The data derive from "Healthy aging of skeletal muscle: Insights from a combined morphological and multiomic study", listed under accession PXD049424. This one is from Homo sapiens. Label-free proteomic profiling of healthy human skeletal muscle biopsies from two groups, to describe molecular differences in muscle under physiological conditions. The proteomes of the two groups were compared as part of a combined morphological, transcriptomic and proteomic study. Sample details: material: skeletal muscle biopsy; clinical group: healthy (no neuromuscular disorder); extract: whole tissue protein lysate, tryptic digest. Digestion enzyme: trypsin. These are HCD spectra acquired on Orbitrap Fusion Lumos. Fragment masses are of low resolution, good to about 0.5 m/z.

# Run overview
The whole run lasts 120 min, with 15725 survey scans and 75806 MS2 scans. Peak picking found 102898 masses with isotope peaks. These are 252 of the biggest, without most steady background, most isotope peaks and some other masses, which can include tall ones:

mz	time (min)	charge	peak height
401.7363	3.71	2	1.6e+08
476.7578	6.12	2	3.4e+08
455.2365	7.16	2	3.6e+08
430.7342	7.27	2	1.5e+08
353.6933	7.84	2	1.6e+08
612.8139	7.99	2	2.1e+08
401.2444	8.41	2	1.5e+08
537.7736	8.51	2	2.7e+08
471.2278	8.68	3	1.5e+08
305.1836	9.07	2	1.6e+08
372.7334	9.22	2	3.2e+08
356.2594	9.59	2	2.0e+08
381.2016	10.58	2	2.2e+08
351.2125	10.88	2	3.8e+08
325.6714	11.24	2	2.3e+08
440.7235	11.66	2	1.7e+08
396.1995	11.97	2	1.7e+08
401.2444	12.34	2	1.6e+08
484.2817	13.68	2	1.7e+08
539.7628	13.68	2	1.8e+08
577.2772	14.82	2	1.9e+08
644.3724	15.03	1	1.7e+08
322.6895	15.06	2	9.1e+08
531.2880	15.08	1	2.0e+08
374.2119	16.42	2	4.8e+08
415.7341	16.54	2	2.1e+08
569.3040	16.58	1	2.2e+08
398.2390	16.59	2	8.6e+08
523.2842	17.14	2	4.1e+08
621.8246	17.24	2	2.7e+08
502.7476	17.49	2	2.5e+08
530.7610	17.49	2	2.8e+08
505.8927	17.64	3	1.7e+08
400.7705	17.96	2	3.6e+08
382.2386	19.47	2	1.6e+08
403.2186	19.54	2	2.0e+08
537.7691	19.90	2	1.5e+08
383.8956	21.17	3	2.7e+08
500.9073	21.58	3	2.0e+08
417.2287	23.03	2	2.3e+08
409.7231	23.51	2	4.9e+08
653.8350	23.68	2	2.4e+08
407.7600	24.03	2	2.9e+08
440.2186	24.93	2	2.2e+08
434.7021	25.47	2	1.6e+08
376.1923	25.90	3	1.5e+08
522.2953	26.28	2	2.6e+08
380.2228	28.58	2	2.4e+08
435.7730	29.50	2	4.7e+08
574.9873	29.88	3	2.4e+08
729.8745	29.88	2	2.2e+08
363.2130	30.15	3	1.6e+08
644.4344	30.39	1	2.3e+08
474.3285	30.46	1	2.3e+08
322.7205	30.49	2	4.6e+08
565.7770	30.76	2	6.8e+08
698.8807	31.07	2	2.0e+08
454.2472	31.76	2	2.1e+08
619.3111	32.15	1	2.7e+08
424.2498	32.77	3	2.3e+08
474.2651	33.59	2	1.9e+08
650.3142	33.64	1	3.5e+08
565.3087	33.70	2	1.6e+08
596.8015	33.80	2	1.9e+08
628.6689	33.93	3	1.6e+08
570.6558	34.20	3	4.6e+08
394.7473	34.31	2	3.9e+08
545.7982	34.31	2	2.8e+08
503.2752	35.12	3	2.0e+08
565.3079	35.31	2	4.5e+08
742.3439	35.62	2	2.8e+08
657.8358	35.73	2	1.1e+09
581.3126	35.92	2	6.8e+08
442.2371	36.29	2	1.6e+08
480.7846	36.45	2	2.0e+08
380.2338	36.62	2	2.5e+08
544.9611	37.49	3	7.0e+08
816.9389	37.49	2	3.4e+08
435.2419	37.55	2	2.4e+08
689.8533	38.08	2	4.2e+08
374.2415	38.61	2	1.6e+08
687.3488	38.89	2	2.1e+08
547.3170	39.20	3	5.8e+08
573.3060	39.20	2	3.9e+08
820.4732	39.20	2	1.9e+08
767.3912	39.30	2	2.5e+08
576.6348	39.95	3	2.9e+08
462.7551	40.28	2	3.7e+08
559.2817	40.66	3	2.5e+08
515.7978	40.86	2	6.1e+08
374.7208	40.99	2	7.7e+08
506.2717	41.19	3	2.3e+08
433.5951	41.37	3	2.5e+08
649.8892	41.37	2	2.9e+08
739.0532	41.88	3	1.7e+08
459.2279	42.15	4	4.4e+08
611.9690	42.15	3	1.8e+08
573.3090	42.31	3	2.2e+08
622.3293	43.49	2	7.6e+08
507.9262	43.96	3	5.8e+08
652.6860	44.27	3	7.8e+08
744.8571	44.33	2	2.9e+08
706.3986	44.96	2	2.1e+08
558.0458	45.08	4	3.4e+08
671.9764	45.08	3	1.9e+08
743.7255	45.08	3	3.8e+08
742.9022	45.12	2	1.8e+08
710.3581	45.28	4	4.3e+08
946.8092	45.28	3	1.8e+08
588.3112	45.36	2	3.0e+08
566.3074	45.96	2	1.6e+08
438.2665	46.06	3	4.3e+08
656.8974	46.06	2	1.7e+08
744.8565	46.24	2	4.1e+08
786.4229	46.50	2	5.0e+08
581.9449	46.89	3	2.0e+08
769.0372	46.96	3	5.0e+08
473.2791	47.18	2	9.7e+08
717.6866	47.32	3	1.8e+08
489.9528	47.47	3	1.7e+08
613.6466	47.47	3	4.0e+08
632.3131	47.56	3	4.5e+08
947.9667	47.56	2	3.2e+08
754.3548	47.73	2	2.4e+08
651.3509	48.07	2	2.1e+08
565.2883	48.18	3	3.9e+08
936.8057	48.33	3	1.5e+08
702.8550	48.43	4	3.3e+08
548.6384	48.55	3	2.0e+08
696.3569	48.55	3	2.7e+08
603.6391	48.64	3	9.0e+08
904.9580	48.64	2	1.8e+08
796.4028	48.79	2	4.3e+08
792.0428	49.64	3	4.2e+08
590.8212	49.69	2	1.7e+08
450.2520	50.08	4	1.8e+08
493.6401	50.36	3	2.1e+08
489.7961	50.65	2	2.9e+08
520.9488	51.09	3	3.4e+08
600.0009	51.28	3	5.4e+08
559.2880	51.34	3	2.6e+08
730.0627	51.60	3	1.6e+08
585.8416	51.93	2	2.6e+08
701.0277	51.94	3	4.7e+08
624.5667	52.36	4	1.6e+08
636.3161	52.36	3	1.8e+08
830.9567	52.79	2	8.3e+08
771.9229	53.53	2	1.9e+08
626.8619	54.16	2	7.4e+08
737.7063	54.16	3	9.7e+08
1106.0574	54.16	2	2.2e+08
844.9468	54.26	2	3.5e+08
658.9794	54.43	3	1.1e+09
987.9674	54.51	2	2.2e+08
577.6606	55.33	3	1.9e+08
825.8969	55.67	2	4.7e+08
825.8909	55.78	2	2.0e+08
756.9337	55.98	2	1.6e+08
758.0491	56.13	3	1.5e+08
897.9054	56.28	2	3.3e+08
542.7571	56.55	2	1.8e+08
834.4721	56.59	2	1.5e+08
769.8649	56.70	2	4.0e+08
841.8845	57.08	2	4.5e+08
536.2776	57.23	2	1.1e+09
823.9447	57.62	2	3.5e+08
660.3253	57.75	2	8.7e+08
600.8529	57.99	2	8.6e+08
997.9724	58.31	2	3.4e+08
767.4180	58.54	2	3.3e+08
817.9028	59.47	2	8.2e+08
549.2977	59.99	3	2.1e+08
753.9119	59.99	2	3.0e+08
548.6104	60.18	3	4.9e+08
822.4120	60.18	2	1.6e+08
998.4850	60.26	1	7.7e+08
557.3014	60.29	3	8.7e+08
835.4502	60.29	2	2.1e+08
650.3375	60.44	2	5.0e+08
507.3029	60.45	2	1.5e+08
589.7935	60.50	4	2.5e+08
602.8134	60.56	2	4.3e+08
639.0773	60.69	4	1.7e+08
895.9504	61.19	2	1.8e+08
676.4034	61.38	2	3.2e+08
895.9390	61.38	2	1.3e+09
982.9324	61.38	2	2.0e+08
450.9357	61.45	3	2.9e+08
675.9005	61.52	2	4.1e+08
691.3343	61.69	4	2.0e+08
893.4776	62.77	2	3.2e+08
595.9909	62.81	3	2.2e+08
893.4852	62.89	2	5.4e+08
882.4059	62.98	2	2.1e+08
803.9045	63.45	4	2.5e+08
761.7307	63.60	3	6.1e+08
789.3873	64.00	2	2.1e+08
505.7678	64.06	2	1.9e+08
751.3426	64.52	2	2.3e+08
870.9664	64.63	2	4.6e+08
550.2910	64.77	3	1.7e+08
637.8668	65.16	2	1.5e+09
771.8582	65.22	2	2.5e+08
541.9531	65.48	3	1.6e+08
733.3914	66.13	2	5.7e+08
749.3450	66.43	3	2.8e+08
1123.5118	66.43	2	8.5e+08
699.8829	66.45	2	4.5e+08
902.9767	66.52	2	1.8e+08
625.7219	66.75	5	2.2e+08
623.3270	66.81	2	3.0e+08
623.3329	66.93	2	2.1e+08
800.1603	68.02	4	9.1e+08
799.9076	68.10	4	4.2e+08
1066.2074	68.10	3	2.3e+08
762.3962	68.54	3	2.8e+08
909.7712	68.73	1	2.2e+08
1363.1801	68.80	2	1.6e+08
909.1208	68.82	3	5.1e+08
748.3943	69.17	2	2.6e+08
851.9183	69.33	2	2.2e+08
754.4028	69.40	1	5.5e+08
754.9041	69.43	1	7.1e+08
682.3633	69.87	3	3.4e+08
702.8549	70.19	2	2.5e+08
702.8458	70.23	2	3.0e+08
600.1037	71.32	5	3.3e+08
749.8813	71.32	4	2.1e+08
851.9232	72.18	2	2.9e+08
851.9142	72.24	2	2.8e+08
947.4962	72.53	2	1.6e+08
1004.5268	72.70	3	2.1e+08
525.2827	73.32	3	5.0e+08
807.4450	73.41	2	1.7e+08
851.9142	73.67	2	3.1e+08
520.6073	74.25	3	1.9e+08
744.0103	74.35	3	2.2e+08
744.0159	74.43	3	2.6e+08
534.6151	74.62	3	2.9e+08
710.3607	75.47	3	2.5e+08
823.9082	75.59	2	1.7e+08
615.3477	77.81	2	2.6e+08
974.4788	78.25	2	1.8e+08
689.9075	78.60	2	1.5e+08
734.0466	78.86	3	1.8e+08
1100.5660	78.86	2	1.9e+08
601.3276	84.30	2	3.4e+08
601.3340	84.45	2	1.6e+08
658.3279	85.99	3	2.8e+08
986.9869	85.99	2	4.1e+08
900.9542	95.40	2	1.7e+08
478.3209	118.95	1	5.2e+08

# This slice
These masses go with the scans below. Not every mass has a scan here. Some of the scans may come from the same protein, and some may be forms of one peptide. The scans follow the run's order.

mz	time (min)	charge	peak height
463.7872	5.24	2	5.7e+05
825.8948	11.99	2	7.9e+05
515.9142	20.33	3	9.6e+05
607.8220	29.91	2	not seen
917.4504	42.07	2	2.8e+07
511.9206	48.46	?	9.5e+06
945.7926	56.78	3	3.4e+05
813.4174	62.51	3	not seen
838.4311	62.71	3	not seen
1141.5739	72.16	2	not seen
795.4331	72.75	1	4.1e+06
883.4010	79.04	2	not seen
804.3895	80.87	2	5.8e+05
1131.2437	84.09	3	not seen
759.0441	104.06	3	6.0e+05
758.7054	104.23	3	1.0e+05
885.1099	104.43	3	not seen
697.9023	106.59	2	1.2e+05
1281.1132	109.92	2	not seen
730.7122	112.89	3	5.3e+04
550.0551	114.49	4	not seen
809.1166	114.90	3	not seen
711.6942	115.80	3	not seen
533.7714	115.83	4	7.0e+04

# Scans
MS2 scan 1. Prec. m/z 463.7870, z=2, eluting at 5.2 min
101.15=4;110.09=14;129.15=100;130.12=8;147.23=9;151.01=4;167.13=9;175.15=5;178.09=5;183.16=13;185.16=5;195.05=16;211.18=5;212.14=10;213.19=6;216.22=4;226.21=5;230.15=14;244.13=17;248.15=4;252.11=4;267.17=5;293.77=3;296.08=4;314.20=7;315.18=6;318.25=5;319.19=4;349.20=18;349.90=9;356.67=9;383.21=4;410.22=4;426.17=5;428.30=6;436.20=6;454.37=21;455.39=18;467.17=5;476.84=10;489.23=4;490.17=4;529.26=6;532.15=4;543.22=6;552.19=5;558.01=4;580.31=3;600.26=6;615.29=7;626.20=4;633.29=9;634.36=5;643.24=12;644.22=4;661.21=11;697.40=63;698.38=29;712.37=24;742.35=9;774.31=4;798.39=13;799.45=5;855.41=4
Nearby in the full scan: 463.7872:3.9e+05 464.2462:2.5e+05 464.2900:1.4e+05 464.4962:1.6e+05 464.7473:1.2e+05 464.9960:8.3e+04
Best candidate: KTPATLAPK
ID confidence: confident
Source protein: Nascent polypeptide-associated complex subunit alpha, muscle-specific form (NACA, E9PAV3)
Interpreted peaks:
a1: 101.15
y1-H2O: 129.15
y1: 147.23
b2-H2O: 212.14
y2-H2O: 226.21
b2: 230.15
y2: 244.13
y3: 315.18
y7^2: 349.20
y4-H2O: 410.22
y4: 428.30
y5: 529.26
y6: 600.26
y7: 697.40
y7 M+1: 698.38
y8: 798.39
y8 M+1: 799.45

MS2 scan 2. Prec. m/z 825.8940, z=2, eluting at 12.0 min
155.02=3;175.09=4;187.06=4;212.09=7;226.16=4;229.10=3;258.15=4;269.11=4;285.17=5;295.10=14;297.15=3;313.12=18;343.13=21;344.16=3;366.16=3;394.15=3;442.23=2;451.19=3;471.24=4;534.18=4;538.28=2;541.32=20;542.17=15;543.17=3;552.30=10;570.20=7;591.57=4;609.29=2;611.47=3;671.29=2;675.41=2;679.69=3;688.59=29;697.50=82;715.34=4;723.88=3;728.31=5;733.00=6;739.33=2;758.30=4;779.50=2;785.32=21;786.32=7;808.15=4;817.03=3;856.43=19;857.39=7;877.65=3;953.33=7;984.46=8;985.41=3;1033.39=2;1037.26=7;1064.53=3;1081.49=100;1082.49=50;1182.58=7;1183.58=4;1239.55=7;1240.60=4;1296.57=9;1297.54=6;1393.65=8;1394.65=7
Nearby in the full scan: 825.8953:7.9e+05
Best candidate: EGAPGGTPQAGGEAQPAR
ID confidence: confident
Source protein: Ryanodine receptor 1 (RYR1, P21817)
Interpreted peaks:
y1: 175.09
b2: 187.06
y2-NH3: 229.10
b3: 258.15
y3: 343.13
b5-H2O: 394.15
b6-H2O: 451.19
y4: 471.24
y11^2: 541.32
b7-H2O: 552.30
b7: 570.20
y6: 671.29
y15-H2O^2: 688.59
y15^2: 697.50
y7: 728.31
y16^2: 733.00
y8: 785.32
y8 M+1: 786.32
prec-H2O^2: 817.03
y9: 856.43
y9 M+1: 857.39
y10: 984.46
y10 M+1: 985.41
y11-NH3: 1064.53
y11: 1081.49
y11 M+1: 1082.49
y12: 1182.58
y12 M+1: 1183.58
y13: 1239.55
y13 M+1: 1240.60
y14: 1296.57
y14 M+1: 1297.54
y15: 1393.65
y15 M+1: 1394.65

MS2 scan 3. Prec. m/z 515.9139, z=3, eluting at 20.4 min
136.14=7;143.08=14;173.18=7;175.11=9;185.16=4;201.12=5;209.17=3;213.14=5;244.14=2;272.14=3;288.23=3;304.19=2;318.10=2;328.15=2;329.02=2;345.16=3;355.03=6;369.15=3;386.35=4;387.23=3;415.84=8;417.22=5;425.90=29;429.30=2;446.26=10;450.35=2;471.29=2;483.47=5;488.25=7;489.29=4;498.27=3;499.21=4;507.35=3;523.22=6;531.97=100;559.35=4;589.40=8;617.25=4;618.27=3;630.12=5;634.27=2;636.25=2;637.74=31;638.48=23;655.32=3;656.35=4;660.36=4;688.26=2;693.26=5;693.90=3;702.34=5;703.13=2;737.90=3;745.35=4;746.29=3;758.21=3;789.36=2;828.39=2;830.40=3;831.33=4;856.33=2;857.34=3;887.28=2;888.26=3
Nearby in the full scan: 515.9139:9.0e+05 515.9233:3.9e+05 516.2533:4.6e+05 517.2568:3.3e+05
Best candidate: AAEPDPDYENLRR
ID confidence: confident
Source protein: Ryanodine receptor 1 (RYR1, P21817)
Interpreted peaks:
Y immonium: 136.14
b2: 143.08
y1: 175.11
a3: 244.14
b3: 272.14
b4: 369.15
y6^2: 425.90
y8^2: 531.97
y10^2: 637.74
y11^2: 702.34
y12^2: 737.90

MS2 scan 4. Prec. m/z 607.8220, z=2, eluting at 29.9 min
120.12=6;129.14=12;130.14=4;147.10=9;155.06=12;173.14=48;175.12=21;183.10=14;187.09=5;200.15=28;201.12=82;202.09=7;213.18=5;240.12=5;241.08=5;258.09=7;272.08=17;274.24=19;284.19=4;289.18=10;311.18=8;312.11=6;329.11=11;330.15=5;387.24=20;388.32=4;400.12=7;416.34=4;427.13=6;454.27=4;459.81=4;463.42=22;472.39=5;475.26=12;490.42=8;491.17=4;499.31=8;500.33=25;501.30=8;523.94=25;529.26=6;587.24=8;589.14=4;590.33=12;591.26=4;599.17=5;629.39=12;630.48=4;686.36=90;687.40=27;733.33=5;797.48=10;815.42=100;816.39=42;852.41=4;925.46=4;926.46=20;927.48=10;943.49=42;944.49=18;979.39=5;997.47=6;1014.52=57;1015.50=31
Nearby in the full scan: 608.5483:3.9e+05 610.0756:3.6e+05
Best candidate: AEAQEGELLVR
ID confidence: confident
Source protein: Ryanodine receptor 1 (RYR1, P21817)
Interpreted peaks:
a2: 173.14
y1: 175.12
b2-H2O: 183.10
b2: 201.12
b3: 272.08
y2: 274.24
y3: 387.24
y3 M+1: 388.32
b4: 400.12
y8-H2O^2: 463.42
y8^2: 472.39
y4: 500.33
b5: 529.26
y5: 629.39
y5 M+1: 630.48
y6: 686.36
y6 M+1: 687.40
y7-H2O: 797.48
y7: 815.42
y7 M+1: 816.39
y8-H2O: 925.46
y8-NH3: 926.46
y8-NH3 M+1: 927.48
y8: 943.49
y8 M+1: 944.49
y9-NH3: 997.47
y9: 1014.52
y9 M+1: 1015.50

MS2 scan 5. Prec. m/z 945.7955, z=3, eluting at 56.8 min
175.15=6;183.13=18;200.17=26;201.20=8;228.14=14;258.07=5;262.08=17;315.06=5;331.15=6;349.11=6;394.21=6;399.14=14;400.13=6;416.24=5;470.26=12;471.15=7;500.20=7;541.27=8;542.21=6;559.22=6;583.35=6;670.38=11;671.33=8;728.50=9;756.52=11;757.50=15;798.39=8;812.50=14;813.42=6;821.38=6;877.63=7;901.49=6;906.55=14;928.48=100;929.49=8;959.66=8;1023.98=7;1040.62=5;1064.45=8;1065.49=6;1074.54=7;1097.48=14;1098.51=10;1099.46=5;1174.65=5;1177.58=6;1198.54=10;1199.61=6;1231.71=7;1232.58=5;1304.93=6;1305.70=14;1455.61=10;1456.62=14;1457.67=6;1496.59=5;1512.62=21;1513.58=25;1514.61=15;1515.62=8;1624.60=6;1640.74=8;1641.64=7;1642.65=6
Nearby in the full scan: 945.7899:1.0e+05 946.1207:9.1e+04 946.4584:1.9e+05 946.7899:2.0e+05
Best candidate: QVFNSLTEYIQGPC[+57.0215]TGNQQSLAHSR
ID confidence: probable
Source protein: Ryanodine receptor 1 (RYR1, P21817)
Interpreted peaks:
y1: 175.15
y3^2 or a2: 200.17
b2: 228.14
y2: 262.08
y3: 399.14
y4: 470.26
b5-NH3: 559.22
y5: 583.35
y6: 670.38
y13^2: 728.50
y14^2: 756.52
y7: 798.39
y16^2: 877.63
b9-H2O: 1064.45
b9-H2O M+1: 1065.49
y10: 1097.48
y10 M+1: 1098.51
b10-H2O: 1177.58
y11: 1198.54
y11 M+1: 1199.61
b11-H2O: 1305.70
y13: 1455.61
y14: 1512.62
y15: 1640.74
y15 M+1: 1641.64

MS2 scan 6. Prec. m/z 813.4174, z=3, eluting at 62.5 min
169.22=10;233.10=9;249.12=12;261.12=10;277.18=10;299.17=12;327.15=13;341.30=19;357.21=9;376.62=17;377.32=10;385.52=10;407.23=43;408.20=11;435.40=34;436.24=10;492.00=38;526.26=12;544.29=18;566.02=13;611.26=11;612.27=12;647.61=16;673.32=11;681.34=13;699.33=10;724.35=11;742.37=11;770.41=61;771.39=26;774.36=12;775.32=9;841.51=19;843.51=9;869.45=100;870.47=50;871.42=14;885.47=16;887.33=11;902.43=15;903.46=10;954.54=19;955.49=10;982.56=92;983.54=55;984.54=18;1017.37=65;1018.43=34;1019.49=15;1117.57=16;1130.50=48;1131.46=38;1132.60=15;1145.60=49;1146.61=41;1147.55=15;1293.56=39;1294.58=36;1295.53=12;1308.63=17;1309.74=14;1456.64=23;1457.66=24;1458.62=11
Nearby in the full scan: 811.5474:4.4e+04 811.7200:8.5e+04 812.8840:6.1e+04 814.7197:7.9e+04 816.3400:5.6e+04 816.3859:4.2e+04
Best candidate: RVQEVSAVLYYLDQTEHPYK
ID confidence: confident
Source protein: Ryanodine receptor 1 (RYR1, P21817)
Interpreted peaks:
y3: 407.23
y3 M+1: 408.20
b8^2: 435.40
b9^2: 492.00
y4-H2O: 526.26
y4: 544.29
y9^2: 566.02
b5: 612.27
y10^2: 647.61
y5: 673.32
b6-H2O: 681.34
b6: 699.33
a7: 742.37
b7: 770.41
b7 M+1: 771.39
y6: 774.36
a8: 841.51
b8: 869.45
y7-NH3: 885.47
y7: 902.43
y7 M+1: 903.46
a9 or y16-H2O^2: 954.54
b9: 982.56
b9 M+1: 983.54
y8: 1017.37
y8 M+1: 1018.43
y9: 1130.50
y9 M+1: 1131.46
b10: 1145.60
y10: 1293.56
y10 M+1: 1294.58
b11: 1308.63
b11 M+1: 1309.74
y11: 1456.64
y11 M+1: 1457.66

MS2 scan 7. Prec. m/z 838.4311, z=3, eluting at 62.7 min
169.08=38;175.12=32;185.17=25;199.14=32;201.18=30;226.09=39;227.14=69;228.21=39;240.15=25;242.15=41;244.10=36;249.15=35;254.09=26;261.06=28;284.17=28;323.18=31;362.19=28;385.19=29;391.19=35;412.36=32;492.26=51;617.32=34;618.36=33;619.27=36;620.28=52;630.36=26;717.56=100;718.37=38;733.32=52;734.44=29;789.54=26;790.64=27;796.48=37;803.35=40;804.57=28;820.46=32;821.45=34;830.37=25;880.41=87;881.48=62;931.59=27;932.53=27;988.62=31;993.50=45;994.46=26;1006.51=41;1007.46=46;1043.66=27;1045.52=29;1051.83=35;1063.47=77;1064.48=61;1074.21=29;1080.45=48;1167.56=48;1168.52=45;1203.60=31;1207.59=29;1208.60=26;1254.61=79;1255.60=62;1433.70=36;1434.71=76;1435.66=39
Best candidate: DKPAPGTEPLGPVSSSIFLQSEEK
ID confidence: confident
Source protein: Proline-rich basic protein 1 (PROB1, E7EW31)
Interpreted peaks:
b2-H2O: 226.09
b2: 244.10
b3-H2O: 323.18
y4: 492.26
y5: 620.28
b13^2: 630.36
b15^2: 717.56
y6: 733.32
y6 M+1: 734.44
b8: 796.48
y7: 880.41
y7 M+1: 881.48
y8: 993.50
y8 M+1: 994.46
b10: 1006.51
b11-H2O: 1045.52
y20^2: 1051.83
b11: 1063.47
b11 M+1: 1064.48
y9: 1080.45
y10: 1167.56
y11: 1254.61
y11 M+1: 1255.60
b15: 1433.70

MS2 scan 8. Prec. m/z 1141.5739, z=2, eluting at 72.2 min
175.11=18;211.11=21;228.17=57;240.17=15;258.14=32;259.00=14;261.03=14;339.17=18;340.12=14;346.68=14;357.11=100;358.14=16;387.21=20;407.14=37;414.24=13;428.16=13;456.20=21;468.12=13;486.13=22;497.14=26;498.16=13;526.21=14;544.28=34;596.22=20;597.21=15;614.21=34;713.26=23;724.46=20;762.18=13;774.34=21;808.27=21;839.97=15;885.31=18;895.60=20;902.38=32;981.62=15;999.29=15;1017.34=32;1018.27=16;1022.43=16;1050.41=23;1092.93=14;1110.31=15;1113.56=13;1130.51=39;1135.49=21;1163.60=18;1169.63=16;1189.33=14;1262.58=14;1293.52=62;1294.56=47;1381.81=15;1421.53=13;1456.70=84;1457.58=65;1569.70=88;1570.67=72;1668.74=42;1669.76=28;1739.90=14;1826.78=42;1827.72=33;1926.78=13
Against scan 6, this peptide measures about 156.10 Da lighter. The peaks in common include scan 6's y3, y4, y6, y7, y8, y9, y10 and y11. Shifted by that mass: that scan's b5 to 456.20 (b4 here), b7 to 614.21 (b6 here), b8 to 713.26 (b7 here).
Best candidate: VQEVSAVLYYLDQTEHPYK
ID confidence: confident
Source protein: Ryanodine receptor 1 (RYR1, P21817)
Interpreted peaks:
b2-NH3: 211.11
b2: 228.17
b3-H2O: 339.17
b3: 357.11
b3 M+1: 358.14
y3: 407.14
a4: 428.16
b4: 456.20
b5-NH3 or y4-H2O: 526.21
y4: 544.28
b6-H2O: 596.22
b6: 614.21
b7: 713.26
y6: 774.34
b8-H2O: 808.27
y7-NH3: 885.31
y7: 902.38
y8: 1017.34
y8 M+1: 1018.27
y9-NH3: 1113.56
y9: 1130.51
b10-NH3: 1135.49
y10: 1293.52
y10 M+1: 1294.56
y11: 1456.70
y11 M+1: 1457.58
y12: 1569.70
y12 M+1: 1570.67
y13: 1668.74
y13 M+1: 1669.76
y14: 1739.90
y15: 1826.78
y15 M+1: 1827.72

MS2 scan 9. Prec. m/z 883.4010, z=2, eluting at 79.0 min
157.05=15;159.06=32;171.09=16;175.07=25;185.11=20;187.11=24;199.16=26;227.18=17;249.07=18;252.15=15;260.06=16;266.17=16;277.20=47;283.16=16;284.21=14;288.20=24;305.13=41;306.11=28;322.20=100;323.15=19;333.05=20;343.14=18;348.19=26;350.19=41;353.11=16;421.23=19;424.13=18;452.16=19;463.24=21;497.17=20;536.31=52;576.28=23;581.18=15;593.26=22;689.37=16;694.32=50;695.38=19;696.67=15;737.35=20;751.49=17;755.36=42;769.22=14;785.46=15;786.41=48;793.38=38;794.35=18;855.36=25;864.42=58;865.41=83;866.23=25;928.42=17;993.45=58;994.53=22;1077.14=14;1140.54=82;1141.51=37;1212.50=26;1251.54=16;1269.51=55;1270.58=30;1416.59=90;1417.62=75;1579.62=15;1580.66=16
Best candidate: WYFEFEAVTTGEMR
ID confidence: confident
Source protein: Ryanodine receptor 1 (RYR1, P21817)
Interpreted peaks:
y1-H2O: 157.05
y1: 175.07
y2-H2O: 288.20
y2: 306.11
a2: 322.20
b2: 350.19
b3: 497.17
y5-NH3: 576.28
y5: 593.26
y6: 694.32
y6 M+1: 695.38
b5-H2O: 755.36
y7: 793.38
y7 M+1: 794.35
y8: 864.42
y9: 993.45
y9 M+1: 994.53
y10: 1140.54
y10 M+1: 1141.51
y11-H2O: 1251.54
y11: 1269.51
y11 M+1: 1270.58
y12: 1416.59
y12 M+1: 1417.62
y13: 1579.62
y13 M+1: 1580.66

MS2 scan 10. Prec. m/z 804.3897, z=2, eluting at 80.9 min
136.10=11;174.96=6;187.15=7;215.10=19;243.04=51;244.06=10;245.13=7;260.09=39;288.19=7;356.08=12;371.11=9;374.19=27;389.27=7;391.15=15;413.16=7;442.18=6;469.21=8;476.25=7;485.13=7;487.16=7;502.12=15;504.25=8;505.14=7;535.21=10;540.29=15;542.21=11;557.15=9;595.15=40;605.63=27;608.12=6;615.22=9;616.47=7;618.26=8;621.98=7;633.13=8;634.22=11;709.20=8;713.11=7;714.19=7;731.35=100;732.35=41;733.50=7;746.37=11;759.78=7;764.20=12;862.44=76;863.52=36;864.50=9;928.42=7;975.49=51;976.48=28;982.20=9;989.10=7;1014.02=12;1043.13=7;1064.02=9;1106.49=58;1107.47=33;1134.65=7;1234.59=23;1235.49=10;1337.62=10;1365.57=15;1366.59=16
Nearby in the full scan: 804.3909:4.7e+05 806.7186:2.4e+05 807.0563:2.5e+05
Best candidate: LEMQMLMPVSWSR
ID confidence: confident
Source protein: Ryanodine receptor 1 (RYR1, P21817)
Interpreted peaks:
y1: 174.96
a2: 215.10
b2: 243.04
b3-H2O: 356.08
b3: 374.19
b4-NH3: 485.13
b4: 502.12
y4: 535.21
b5-H2O: 615.22
y10^2: 618.26
b5: 633.13
y5: 634.22
y6: 731.35
y6 M+1: 732.35
b6: 746.37
y7: 862.44
y7 M+1: 863.52
y8: 975.49
y8 M+1: 976.48
y9: 1106.49
y9 M+1: 1107.47
y10: 1234.59
y10 M+1: 1235.49
y11: 1365.57
y11 M+1: 1366.59

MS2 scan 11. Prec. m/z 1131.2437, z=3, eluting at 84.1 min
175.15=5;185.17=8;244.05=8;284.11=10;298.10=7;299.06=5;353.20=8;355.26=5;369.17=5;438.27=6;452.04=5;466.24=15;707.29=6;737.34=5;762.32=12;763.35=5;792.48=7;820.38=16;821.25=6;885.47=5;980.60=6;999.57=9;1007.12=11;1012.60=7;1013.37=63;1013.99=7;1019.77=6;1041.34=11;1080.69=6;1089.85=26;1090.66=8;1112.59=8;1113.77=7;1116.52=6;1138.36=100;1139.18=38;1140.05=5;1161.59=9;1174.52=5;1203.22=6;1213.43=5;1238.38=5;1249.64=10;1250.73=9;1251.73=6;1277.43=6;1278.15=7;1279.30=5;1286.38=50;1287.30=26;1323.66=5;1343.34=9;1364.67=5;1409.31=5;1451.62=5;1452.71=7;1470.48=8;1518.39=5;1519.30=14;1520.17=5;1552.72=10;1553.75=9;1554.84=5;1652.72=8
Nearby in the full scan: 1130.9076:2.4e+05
Best candidate: GPEAPPSALPAGAPPPC[+57.0215]TAVTSDHLN[+0.9840]SLLGNILR
ID confidence: unlikely
Source protein: Ryanodine receptor 1 (RYR1, P21817), if the peptide is right
Interpreted peaks:
y1: 175.15
b3: 284.11
b4: 355.26
b5: 452.04
b8: 707.29
b9: 820.38
b9 M+1: 821.25
y8: 885.47
y30^3: 1013.37
b22^2: 1013.99
y19^2: 1041.34
y20^2: 1089.85
y33^3: 1112.59
b13: 1116.52
y21^2: 1138.36
y24^2: 1238.38
y11: 1250.73
y11 M+1: 1251.73
y25^2: 1286.38
y26^2: 1343.34
y13: 1452.71
y30^2: 1519.30
b32^2: 1552.72
y14: 1553.75
y15: 1652.72

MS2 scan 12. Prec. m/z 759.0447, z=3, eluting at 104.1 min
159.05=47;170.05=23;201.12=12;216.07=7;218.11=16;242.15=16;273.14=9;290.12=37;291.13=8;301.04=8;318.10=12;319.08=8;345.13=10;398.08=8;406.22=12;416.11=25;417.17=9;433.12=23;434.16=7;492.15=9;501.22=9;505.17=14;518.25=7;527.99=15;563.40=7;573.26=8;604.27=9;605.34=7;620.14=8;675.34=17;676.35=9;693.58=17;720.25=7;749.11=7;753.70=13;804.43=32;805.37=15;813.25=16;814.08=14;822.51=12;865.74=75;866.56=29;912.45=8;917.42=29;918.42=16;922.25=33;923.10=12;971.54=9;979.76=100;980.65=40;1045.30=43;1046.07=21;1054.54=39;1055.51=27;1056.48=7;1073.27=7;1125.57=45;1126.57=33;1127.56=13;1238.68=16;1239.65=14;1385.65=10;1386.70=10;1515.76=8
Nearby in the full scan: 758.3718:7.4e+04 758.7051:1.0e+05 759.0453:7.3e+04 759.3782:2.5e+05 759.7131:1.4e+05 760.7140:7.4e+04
Best candidate: WMDISQEFIAHLEAVVSSGR
ID confidence: confident
Source protein: Ryanodine receptor 1 (RYR1, P21817)
Interpreted peaks:
W immonium: 159.05
a2: 290.12
y3-H2O or b2-NH3: 301.04
b2: 318.10
y4: 406.22
b3: 433.12
b3 M+1: 434.16
y5: 505.17
a4: 518.25
y10^2: 527.99
y11^2: 563.40
y6: 604.27
y12^2: 620.14
y7: 675.34
y7 M+1: 676.35
y13^2: 693.58
y14-H2O^2: 749.11
y8: 804.43
y8 M+1: 805.37
y16^2: 865.74
y9: 917.42
y9 M+1: 918.42
y17^2: 922.25
y18^2: 979.76
y19^2: 1045.30
y10: 1054.54
y10 M+1: 1055.51
y11: 1125.57
y11 M+1: 1126.57
y12: 1238.68
y12 M+1: 1239.65
y13: 1385.65
y13 M+1: 1386.70

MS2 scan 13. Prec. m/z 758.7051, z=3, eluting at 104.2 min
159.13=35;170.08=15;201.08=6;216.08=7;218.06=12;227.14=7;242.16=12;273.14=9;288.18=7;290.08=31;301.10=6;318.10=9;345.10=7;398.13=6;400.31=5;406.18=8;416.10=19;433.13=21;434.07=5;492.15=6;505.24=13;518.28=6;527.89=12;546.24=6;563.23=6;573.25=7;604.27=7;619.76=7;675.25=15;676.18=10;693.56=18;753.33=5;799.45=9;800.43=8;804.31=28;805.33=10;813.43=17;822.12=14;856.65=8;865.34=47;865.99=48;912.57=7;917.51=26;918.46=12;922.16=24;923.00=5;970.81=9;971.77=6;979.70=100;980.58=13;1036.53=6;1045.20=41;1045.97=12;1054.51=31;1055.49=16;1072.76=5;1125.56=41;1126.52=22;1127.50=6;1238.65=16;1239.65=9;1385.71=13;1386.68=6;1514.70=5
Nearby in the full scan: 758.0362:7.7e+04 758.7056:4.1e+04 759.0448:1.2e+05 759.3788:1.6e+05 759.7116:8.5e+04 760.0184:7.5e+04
Best candidate: none found

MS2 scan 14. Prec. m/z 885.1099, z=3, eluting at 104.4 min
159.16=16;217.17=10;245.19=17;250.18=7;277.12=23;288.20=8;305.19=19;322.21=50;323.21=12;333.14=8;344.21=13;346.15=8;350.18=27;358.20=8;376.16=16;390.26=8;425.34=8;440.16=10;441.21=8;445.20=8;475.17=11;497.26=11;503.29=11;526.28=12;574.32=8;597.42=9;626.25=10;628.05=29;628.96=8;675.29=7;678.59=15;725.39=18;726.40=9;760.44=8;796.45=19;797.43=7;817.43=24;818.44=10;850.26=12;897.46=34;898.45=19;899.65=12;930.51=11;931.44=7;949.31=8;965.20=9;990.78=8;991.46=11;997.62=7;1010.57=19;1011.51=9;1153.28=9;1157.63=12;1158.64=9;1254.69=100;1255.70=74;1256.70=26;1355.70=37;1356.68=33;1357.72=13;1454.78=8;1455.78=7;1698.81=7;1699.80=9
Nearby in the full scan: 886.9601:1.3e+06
Best candidate: WYFEVMVDEVTPFLTAQATHLR
ID confidence: confident
Source protein: Ryanodine receptor 1 (RYR1, P21817)
Interpreted peaks:
W immonium: 159.16
y2: 288.20
a2: 322.21
b2-NH3: 333.14
b2: 350.18
y3: 425.34
b3: 497.26
y4: 526.28
y5: 597.42
b4: 626.25
y11^2: 628.05
y12^2: 678.59
y6: 725.39
y6 M+1: 726.40
y7: 796.45
y7 M+1: 797.43
y15^2: 850.26
y8: 897.46
y8 M+1: 898.45
y17^2 or b16^2: 965.20
y9: 1010.57
y9 M+1: 1011.51
y10: 1157.63
y10 M+1: 1158.64
y11: 1254.69
y11 M+1: 1255.70
y12: 1355.70
y12 M+1: 1356.68
y13: 1454.78
y13 M+1: 1455.78
y15: 1698.81
y15 M+1: 1699.80

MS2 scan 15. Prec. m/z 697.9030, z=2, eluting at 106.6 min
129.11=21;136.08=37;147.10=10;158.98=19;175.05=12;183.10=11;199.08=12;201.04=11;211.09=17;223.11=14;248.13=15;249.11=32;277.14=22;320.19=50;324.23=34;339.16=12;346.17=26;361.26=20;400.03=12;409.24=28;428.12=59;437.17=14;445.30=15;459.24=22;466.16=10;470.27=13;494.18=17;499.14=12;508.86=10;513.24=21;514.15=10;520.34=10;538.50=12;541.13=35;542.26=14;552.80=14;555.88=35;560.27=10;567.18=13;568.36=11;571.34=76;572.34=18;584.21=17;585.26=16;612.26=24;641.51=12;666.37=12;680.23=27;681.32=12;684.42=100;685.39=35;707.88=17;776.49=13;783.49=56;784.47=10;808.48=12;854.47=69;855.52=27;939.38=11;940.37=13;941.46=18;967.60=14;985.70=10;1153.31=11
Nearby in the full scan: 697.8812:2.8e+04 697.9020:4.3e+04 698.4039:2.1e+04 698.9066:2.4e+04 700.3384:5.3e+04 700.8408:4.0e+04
Best candidate: YLC[+47.9847]LAVLPLITK
ID confidence: probable
Source protein: Ryanodine receptor 1 (RYR1, P21817)
Interpreted peaks:
y1-H2O: 129.11
y1: 147.10
y2: 248.13
a2: 249.11
b2: 277.14
y3: 361.26
a3: 400.03
b3: 428.12
a4: 513.24
b4: 541.13
b4 M+1: 542.26
y5: 571.34
y5 M+1: 572.34
a5: 584.21
b5: 612.26
y6: 684.42
y6 M+1: 685.39
y7: 783.49
y7 M+1: 784.47
y8: 854.47
y8 M+1: 855.52
y9: 967.60

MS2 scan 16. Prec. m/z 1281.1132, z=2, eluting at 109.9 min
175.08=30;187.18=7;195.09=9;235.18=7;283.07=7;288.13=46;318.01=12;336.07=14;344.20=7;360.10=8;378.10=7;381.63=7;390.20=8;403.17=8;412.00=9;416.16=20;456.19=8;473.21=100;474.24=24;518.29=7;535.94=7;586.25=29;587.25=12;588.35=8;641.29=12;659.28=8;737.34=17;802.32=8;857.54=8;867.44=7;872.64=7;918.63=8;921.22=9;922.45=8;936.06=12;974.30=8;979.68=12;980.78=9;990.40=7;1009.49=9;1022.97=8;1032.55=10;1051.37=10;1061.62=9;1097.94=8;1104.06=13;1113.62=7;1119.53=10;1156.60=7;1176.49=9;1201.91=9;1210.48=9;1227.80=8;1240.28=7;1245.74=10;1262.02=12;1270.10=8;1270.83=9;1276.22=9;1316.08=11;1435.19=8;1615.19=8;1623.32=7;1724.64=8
Best candidate: AYTISPSSVEDTMSLLEC[+47.9847]LGQIR
ID confidence: probable
Source protein: Ryanodine receptor 1 (RYR1, P21817)
Interpreted peaks:
y1: 175.08
b2: 235.18
y2: 288.13
b3-H2O: 318.01
b3: 336.07
y3: 416.16
y4-NH3: 456.19
y4: 473.21
y4 M+1: 474.24
b5-H2O: 518.29
y5: 586.25
y5 M+1: 587.25
y6: 737.34
y20^2: 1113.62
y22^2: 1245.74

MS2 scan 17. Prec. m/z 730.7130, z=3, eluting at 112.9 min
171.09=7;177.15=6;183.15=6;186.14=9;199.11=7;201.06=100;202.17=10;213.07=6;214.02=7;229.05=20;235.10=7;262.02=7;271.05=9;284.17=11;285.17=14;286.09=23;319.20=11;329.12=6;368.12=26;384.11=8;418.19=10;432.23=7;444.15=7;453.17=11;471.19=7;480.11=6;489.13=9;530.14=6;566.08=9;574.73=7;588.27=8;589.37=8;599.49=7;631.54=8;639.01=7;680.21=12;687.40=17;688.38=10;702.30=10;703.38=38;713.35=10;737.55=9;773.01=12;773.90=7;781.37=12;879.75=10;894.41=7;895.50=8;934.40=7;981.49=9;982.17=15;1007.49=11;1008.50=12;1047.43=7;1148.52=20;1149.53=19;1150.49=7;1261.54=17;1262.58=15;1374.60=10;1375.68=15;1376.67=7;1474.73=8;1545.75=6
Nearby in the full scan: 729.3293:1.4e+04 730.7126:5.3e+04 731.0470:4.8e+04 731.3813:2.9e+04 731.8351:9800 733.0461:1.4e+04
Best candidate: DIGFNVAVLLTNLSEHVPHD
ID confidence: confident
Source protein: Ryanodine receptor 1 (RYR1, P21817)
Interpreted peaks:
a2: 201.06
b2: 229.05
y2: 271.05
b3: 286.09
y3: 368.12
b5-NH3: 530.14
y10^2: 574.73
y11^2: 631.54
y13^2: 737.55
y14^2: 773.01
y16^2: 879.75
y18^2: 981.49
y9: 1047.43
y10: 1148.52
y11: 1261.54
y11 M+1: 1262.58
y12: 1374.60

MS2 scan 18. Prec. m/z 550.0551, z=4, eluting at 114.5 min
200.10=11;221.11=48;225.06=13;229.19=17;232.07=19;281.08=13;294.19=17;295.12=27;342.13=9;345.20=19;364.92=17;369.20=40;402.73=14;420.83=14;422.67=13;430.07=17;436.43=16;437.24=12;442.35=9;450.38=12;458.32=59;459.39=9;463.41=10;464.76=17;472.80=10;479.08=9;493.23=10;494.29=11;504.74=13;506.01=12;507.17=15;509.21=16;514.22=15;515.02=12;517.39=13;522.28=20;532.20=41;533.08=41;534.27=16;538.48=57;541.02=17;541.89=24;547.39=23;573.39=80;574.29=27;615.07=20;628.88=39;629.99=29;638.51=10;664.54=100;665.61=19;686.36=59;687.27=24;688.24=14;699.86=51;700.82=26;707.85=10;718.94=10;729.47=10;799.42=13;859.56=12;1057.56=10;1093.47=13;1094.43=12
Best candidate: VHLGHAIMSFYAALIDLLGR
ID confidence: confident
Source protein: Ryanodine receptor 1 (RYR1, P21817)
Interpreted peaks:
y2: 232.07
y3: 345.20
b7^2: 364.92
y4: 458.32
y4 M+1: 459.39
b10-H2O^2: 538.48
b10^2: 547.39
y5: 573.39
y5 M+1: 574.29
b11^2: 628.88
b12^2: 664.54
y6: 686.36
y6 M+1: 687.27
b13^2: 699.86
y7: 799.42
b8: 859.56
b10: 1093.47

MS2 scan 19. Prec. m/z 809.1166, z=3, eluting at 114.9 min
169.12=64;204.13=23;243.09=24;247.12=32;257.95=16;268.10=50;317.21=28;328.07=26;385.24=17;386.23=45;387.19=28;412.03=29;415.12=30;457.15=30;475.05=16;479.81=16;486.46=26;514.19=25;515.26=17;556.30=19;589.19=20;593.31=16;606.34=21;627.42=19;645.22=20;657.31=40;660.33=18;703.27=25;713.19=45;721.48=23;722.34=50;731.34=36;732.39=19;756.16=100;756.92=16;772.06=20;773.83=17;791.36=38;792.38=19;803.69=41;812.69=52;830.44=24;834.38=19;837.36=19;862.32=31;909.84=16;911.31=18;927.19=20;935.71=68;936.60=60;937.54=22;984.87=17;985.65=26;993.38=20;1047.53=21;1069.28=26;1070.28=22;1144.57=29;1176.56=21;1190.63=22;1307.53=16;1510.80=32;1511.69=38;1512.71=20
Best candidate: [+27.9949]-LFPAVFVLPTHQNVIQFELGK
ID confidence: probable
Source protein: Ryanodine receptor 1 (RYR1, P21817)
Interpreted peaks:
y2: 204.13
y3: 317.21
b3: 386.23
b4: 457.15
b5: 556.30
y5: 593.31
y11^2 or y17^3: 657.31
b6 or y6-H2O: 703.27
y19^3: 713.19
y6: 721.48
y13^2: 756.16
y14^2: 812.69
y7: 834.38
y15^2: 862.32
y16^2: 935.71
y17^2: 984.87
y9: 1047.53
y19^2: 1069.28
y13: 1510.80

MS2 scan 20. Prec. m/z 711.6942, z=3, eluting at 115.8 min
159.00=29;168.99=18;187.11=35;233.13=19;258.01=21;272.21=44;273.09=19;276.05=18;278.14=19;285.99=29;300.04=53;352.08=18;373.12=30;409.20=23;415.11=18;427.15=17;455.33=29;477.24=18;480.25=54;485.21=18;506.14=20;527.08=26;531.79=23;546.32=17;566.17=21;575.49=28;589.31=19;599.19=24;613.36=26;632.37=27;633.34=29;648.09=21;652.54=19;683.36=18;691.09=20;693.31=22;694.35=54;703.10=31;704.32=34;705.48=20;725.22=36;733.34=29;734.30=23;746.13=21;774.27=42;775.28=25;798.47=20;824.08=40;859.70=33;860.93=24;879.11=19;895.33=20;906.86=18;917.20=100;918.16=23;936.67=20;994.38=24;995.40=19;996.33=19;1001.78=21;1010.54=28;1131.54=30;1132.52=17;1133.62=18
Best candidate: LWDAVVGFLHVFAHMMMK as its M+1 isotope
ID confidence: confident
Source protein: Ryanodine receptor 1 (RYR1, P21817)
Interpreted peaks:
W immonium: 159.00
a2: 272.21
y2: 278.14
b2: 300.04
y3: 409.20
b3: 415.11
b14^3: 531.79
y9^2: 566.17
b15^3: 575.49
b12^2: 693.31
y12^2: 725.22
y13^2: 774.27
y14^2: 824.08
y15^2: 859.70
y7: 895.33
y16^2: 917.20
y8: 994.38
y8 M+1: 995.40
y9: 1131.54
y9 M+1: 1132.52

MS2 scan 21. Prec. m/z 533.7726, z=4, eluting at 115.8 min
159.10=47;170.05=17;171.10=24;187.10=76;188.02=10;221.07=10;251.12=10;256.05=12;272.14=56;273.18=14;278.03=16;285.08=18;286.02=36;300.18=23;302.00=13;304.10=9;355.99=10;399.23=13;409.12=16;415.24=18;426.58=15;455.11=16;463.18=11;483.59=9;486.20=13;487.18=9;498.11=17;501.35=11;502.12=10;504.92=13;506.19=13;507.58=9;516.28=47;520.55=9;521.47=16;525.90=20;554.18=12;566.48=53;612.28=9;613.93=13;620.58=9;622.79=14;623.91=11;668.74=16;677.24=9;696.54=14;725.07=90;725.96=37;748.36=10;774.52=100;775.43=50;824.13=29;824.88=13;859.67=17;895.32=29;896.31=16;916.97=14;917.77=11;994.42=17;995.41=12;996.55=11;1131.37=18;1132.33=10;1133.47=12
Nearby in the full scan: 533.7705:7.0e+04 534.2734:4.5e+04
Best candidate: LWDAVVGFLHVFAHMMMK
ID confidence: confident
Source protein: Ryanodine receptor 1 (RYR1, P21817)
Interpreted peaks:
W immonium: 159.10
a2: 272.14
y2: 278.03
b2: 300.18
y3: 409.12
b3: 415.24
b4: 486.20
b9^2: 501.35
y9^2: 566.48
y10^2: 622.79
y5: 677.24
y11^2: 696.54
y12^2: 725.07
y6: 748.36
y13^2: 774.52
y14^2: 824.13
y15^2: 859.67
y7: 895.32
y7 M+1: 896.31
y16^2: 916.97
y8: 994.42
y8 M+1: 995.41

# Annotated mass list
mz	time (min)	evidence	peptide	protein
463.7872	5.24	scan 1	KTPATLAPK	NACA
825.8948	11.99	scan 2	EGAPGGTPQAGGEAQPAR	RYR1
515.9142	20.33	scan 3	AAEPDPDYENLRR	RYR1
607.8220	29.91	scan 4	AEAQEGELLVR	RYR1
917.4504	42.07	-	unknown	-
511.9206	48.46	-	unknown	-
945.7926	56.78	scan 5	QVFNSLTEYIQGPC[+57.0215]TGNQQSLAHSR	RYR1
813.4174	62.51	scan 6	RVQEVSAVLYYLDQTEHPYK	RYR1
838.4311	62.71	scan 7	DKPAPGTEPLGPVSSSIFLQSEEK	PROB1
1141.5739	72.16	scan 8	VQEVSAVLYYLDQTEHPYK	RYR1
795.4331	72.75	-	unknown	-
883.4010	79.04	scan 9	WYFEFEAVTTGEMR	RYR1
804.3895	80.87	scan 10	LEMQMLMPVSWSR	RYR1
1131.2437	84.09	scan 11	GPEAPPSALPAGAPPPC[+57.0215]TAVTSDHLN[+0.9840]SLLGNILR (only a guess)	RYR1, if the peptide is right
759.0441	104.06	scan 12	WMDISQEFIAHLEAVVSSGR	RYR1
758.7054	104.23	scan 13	unknown	-
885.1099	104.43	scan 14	WYFEVMVDEVTPFLTAQATHLR	RYR1
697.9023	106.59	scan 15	YLC[+47.9847]LAVLPLITK	RYR1
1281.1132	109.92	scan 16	AYTISPSSVEDTMSLLEC[+47.9847]LGQIR	RYR1
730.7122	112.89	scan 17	DIGFNVAVLLTNLSEHVPHD	RYR1
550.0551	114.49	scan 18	VHLGHAIMSFYAALIDLLGR	RYR1
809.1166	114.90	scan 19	[+27.9949]-LFPAVFVLPTHQNVIQFELGK	RYR1
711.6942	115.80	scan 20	LWDAVVGFLHVFAHMMMK as its M+1 isotope	RYR1
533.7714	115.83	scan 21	LWDAVVGFLHVFAHMMMK	RYR1

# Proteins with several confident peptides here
- Scans 2, 3, 4, 5, 6, 8, 9, 10, 12, 14, 15, 16, 17, 18, 19, 20 and 21: 16 peptides of Ryanodine receptor 1 (RYR1, P21817). These scans cover residues 661-682, 1087-1100, 1324-1336, 1354-1371, 1547-1567, 1594-1606, 2141-2163, 2416-2435, 2553-2564, 2966-2985, 3385-3395, 3595-3614, 3959-4001 and 4137-4156 of its 5038 residues. Scan 11 may belong here too.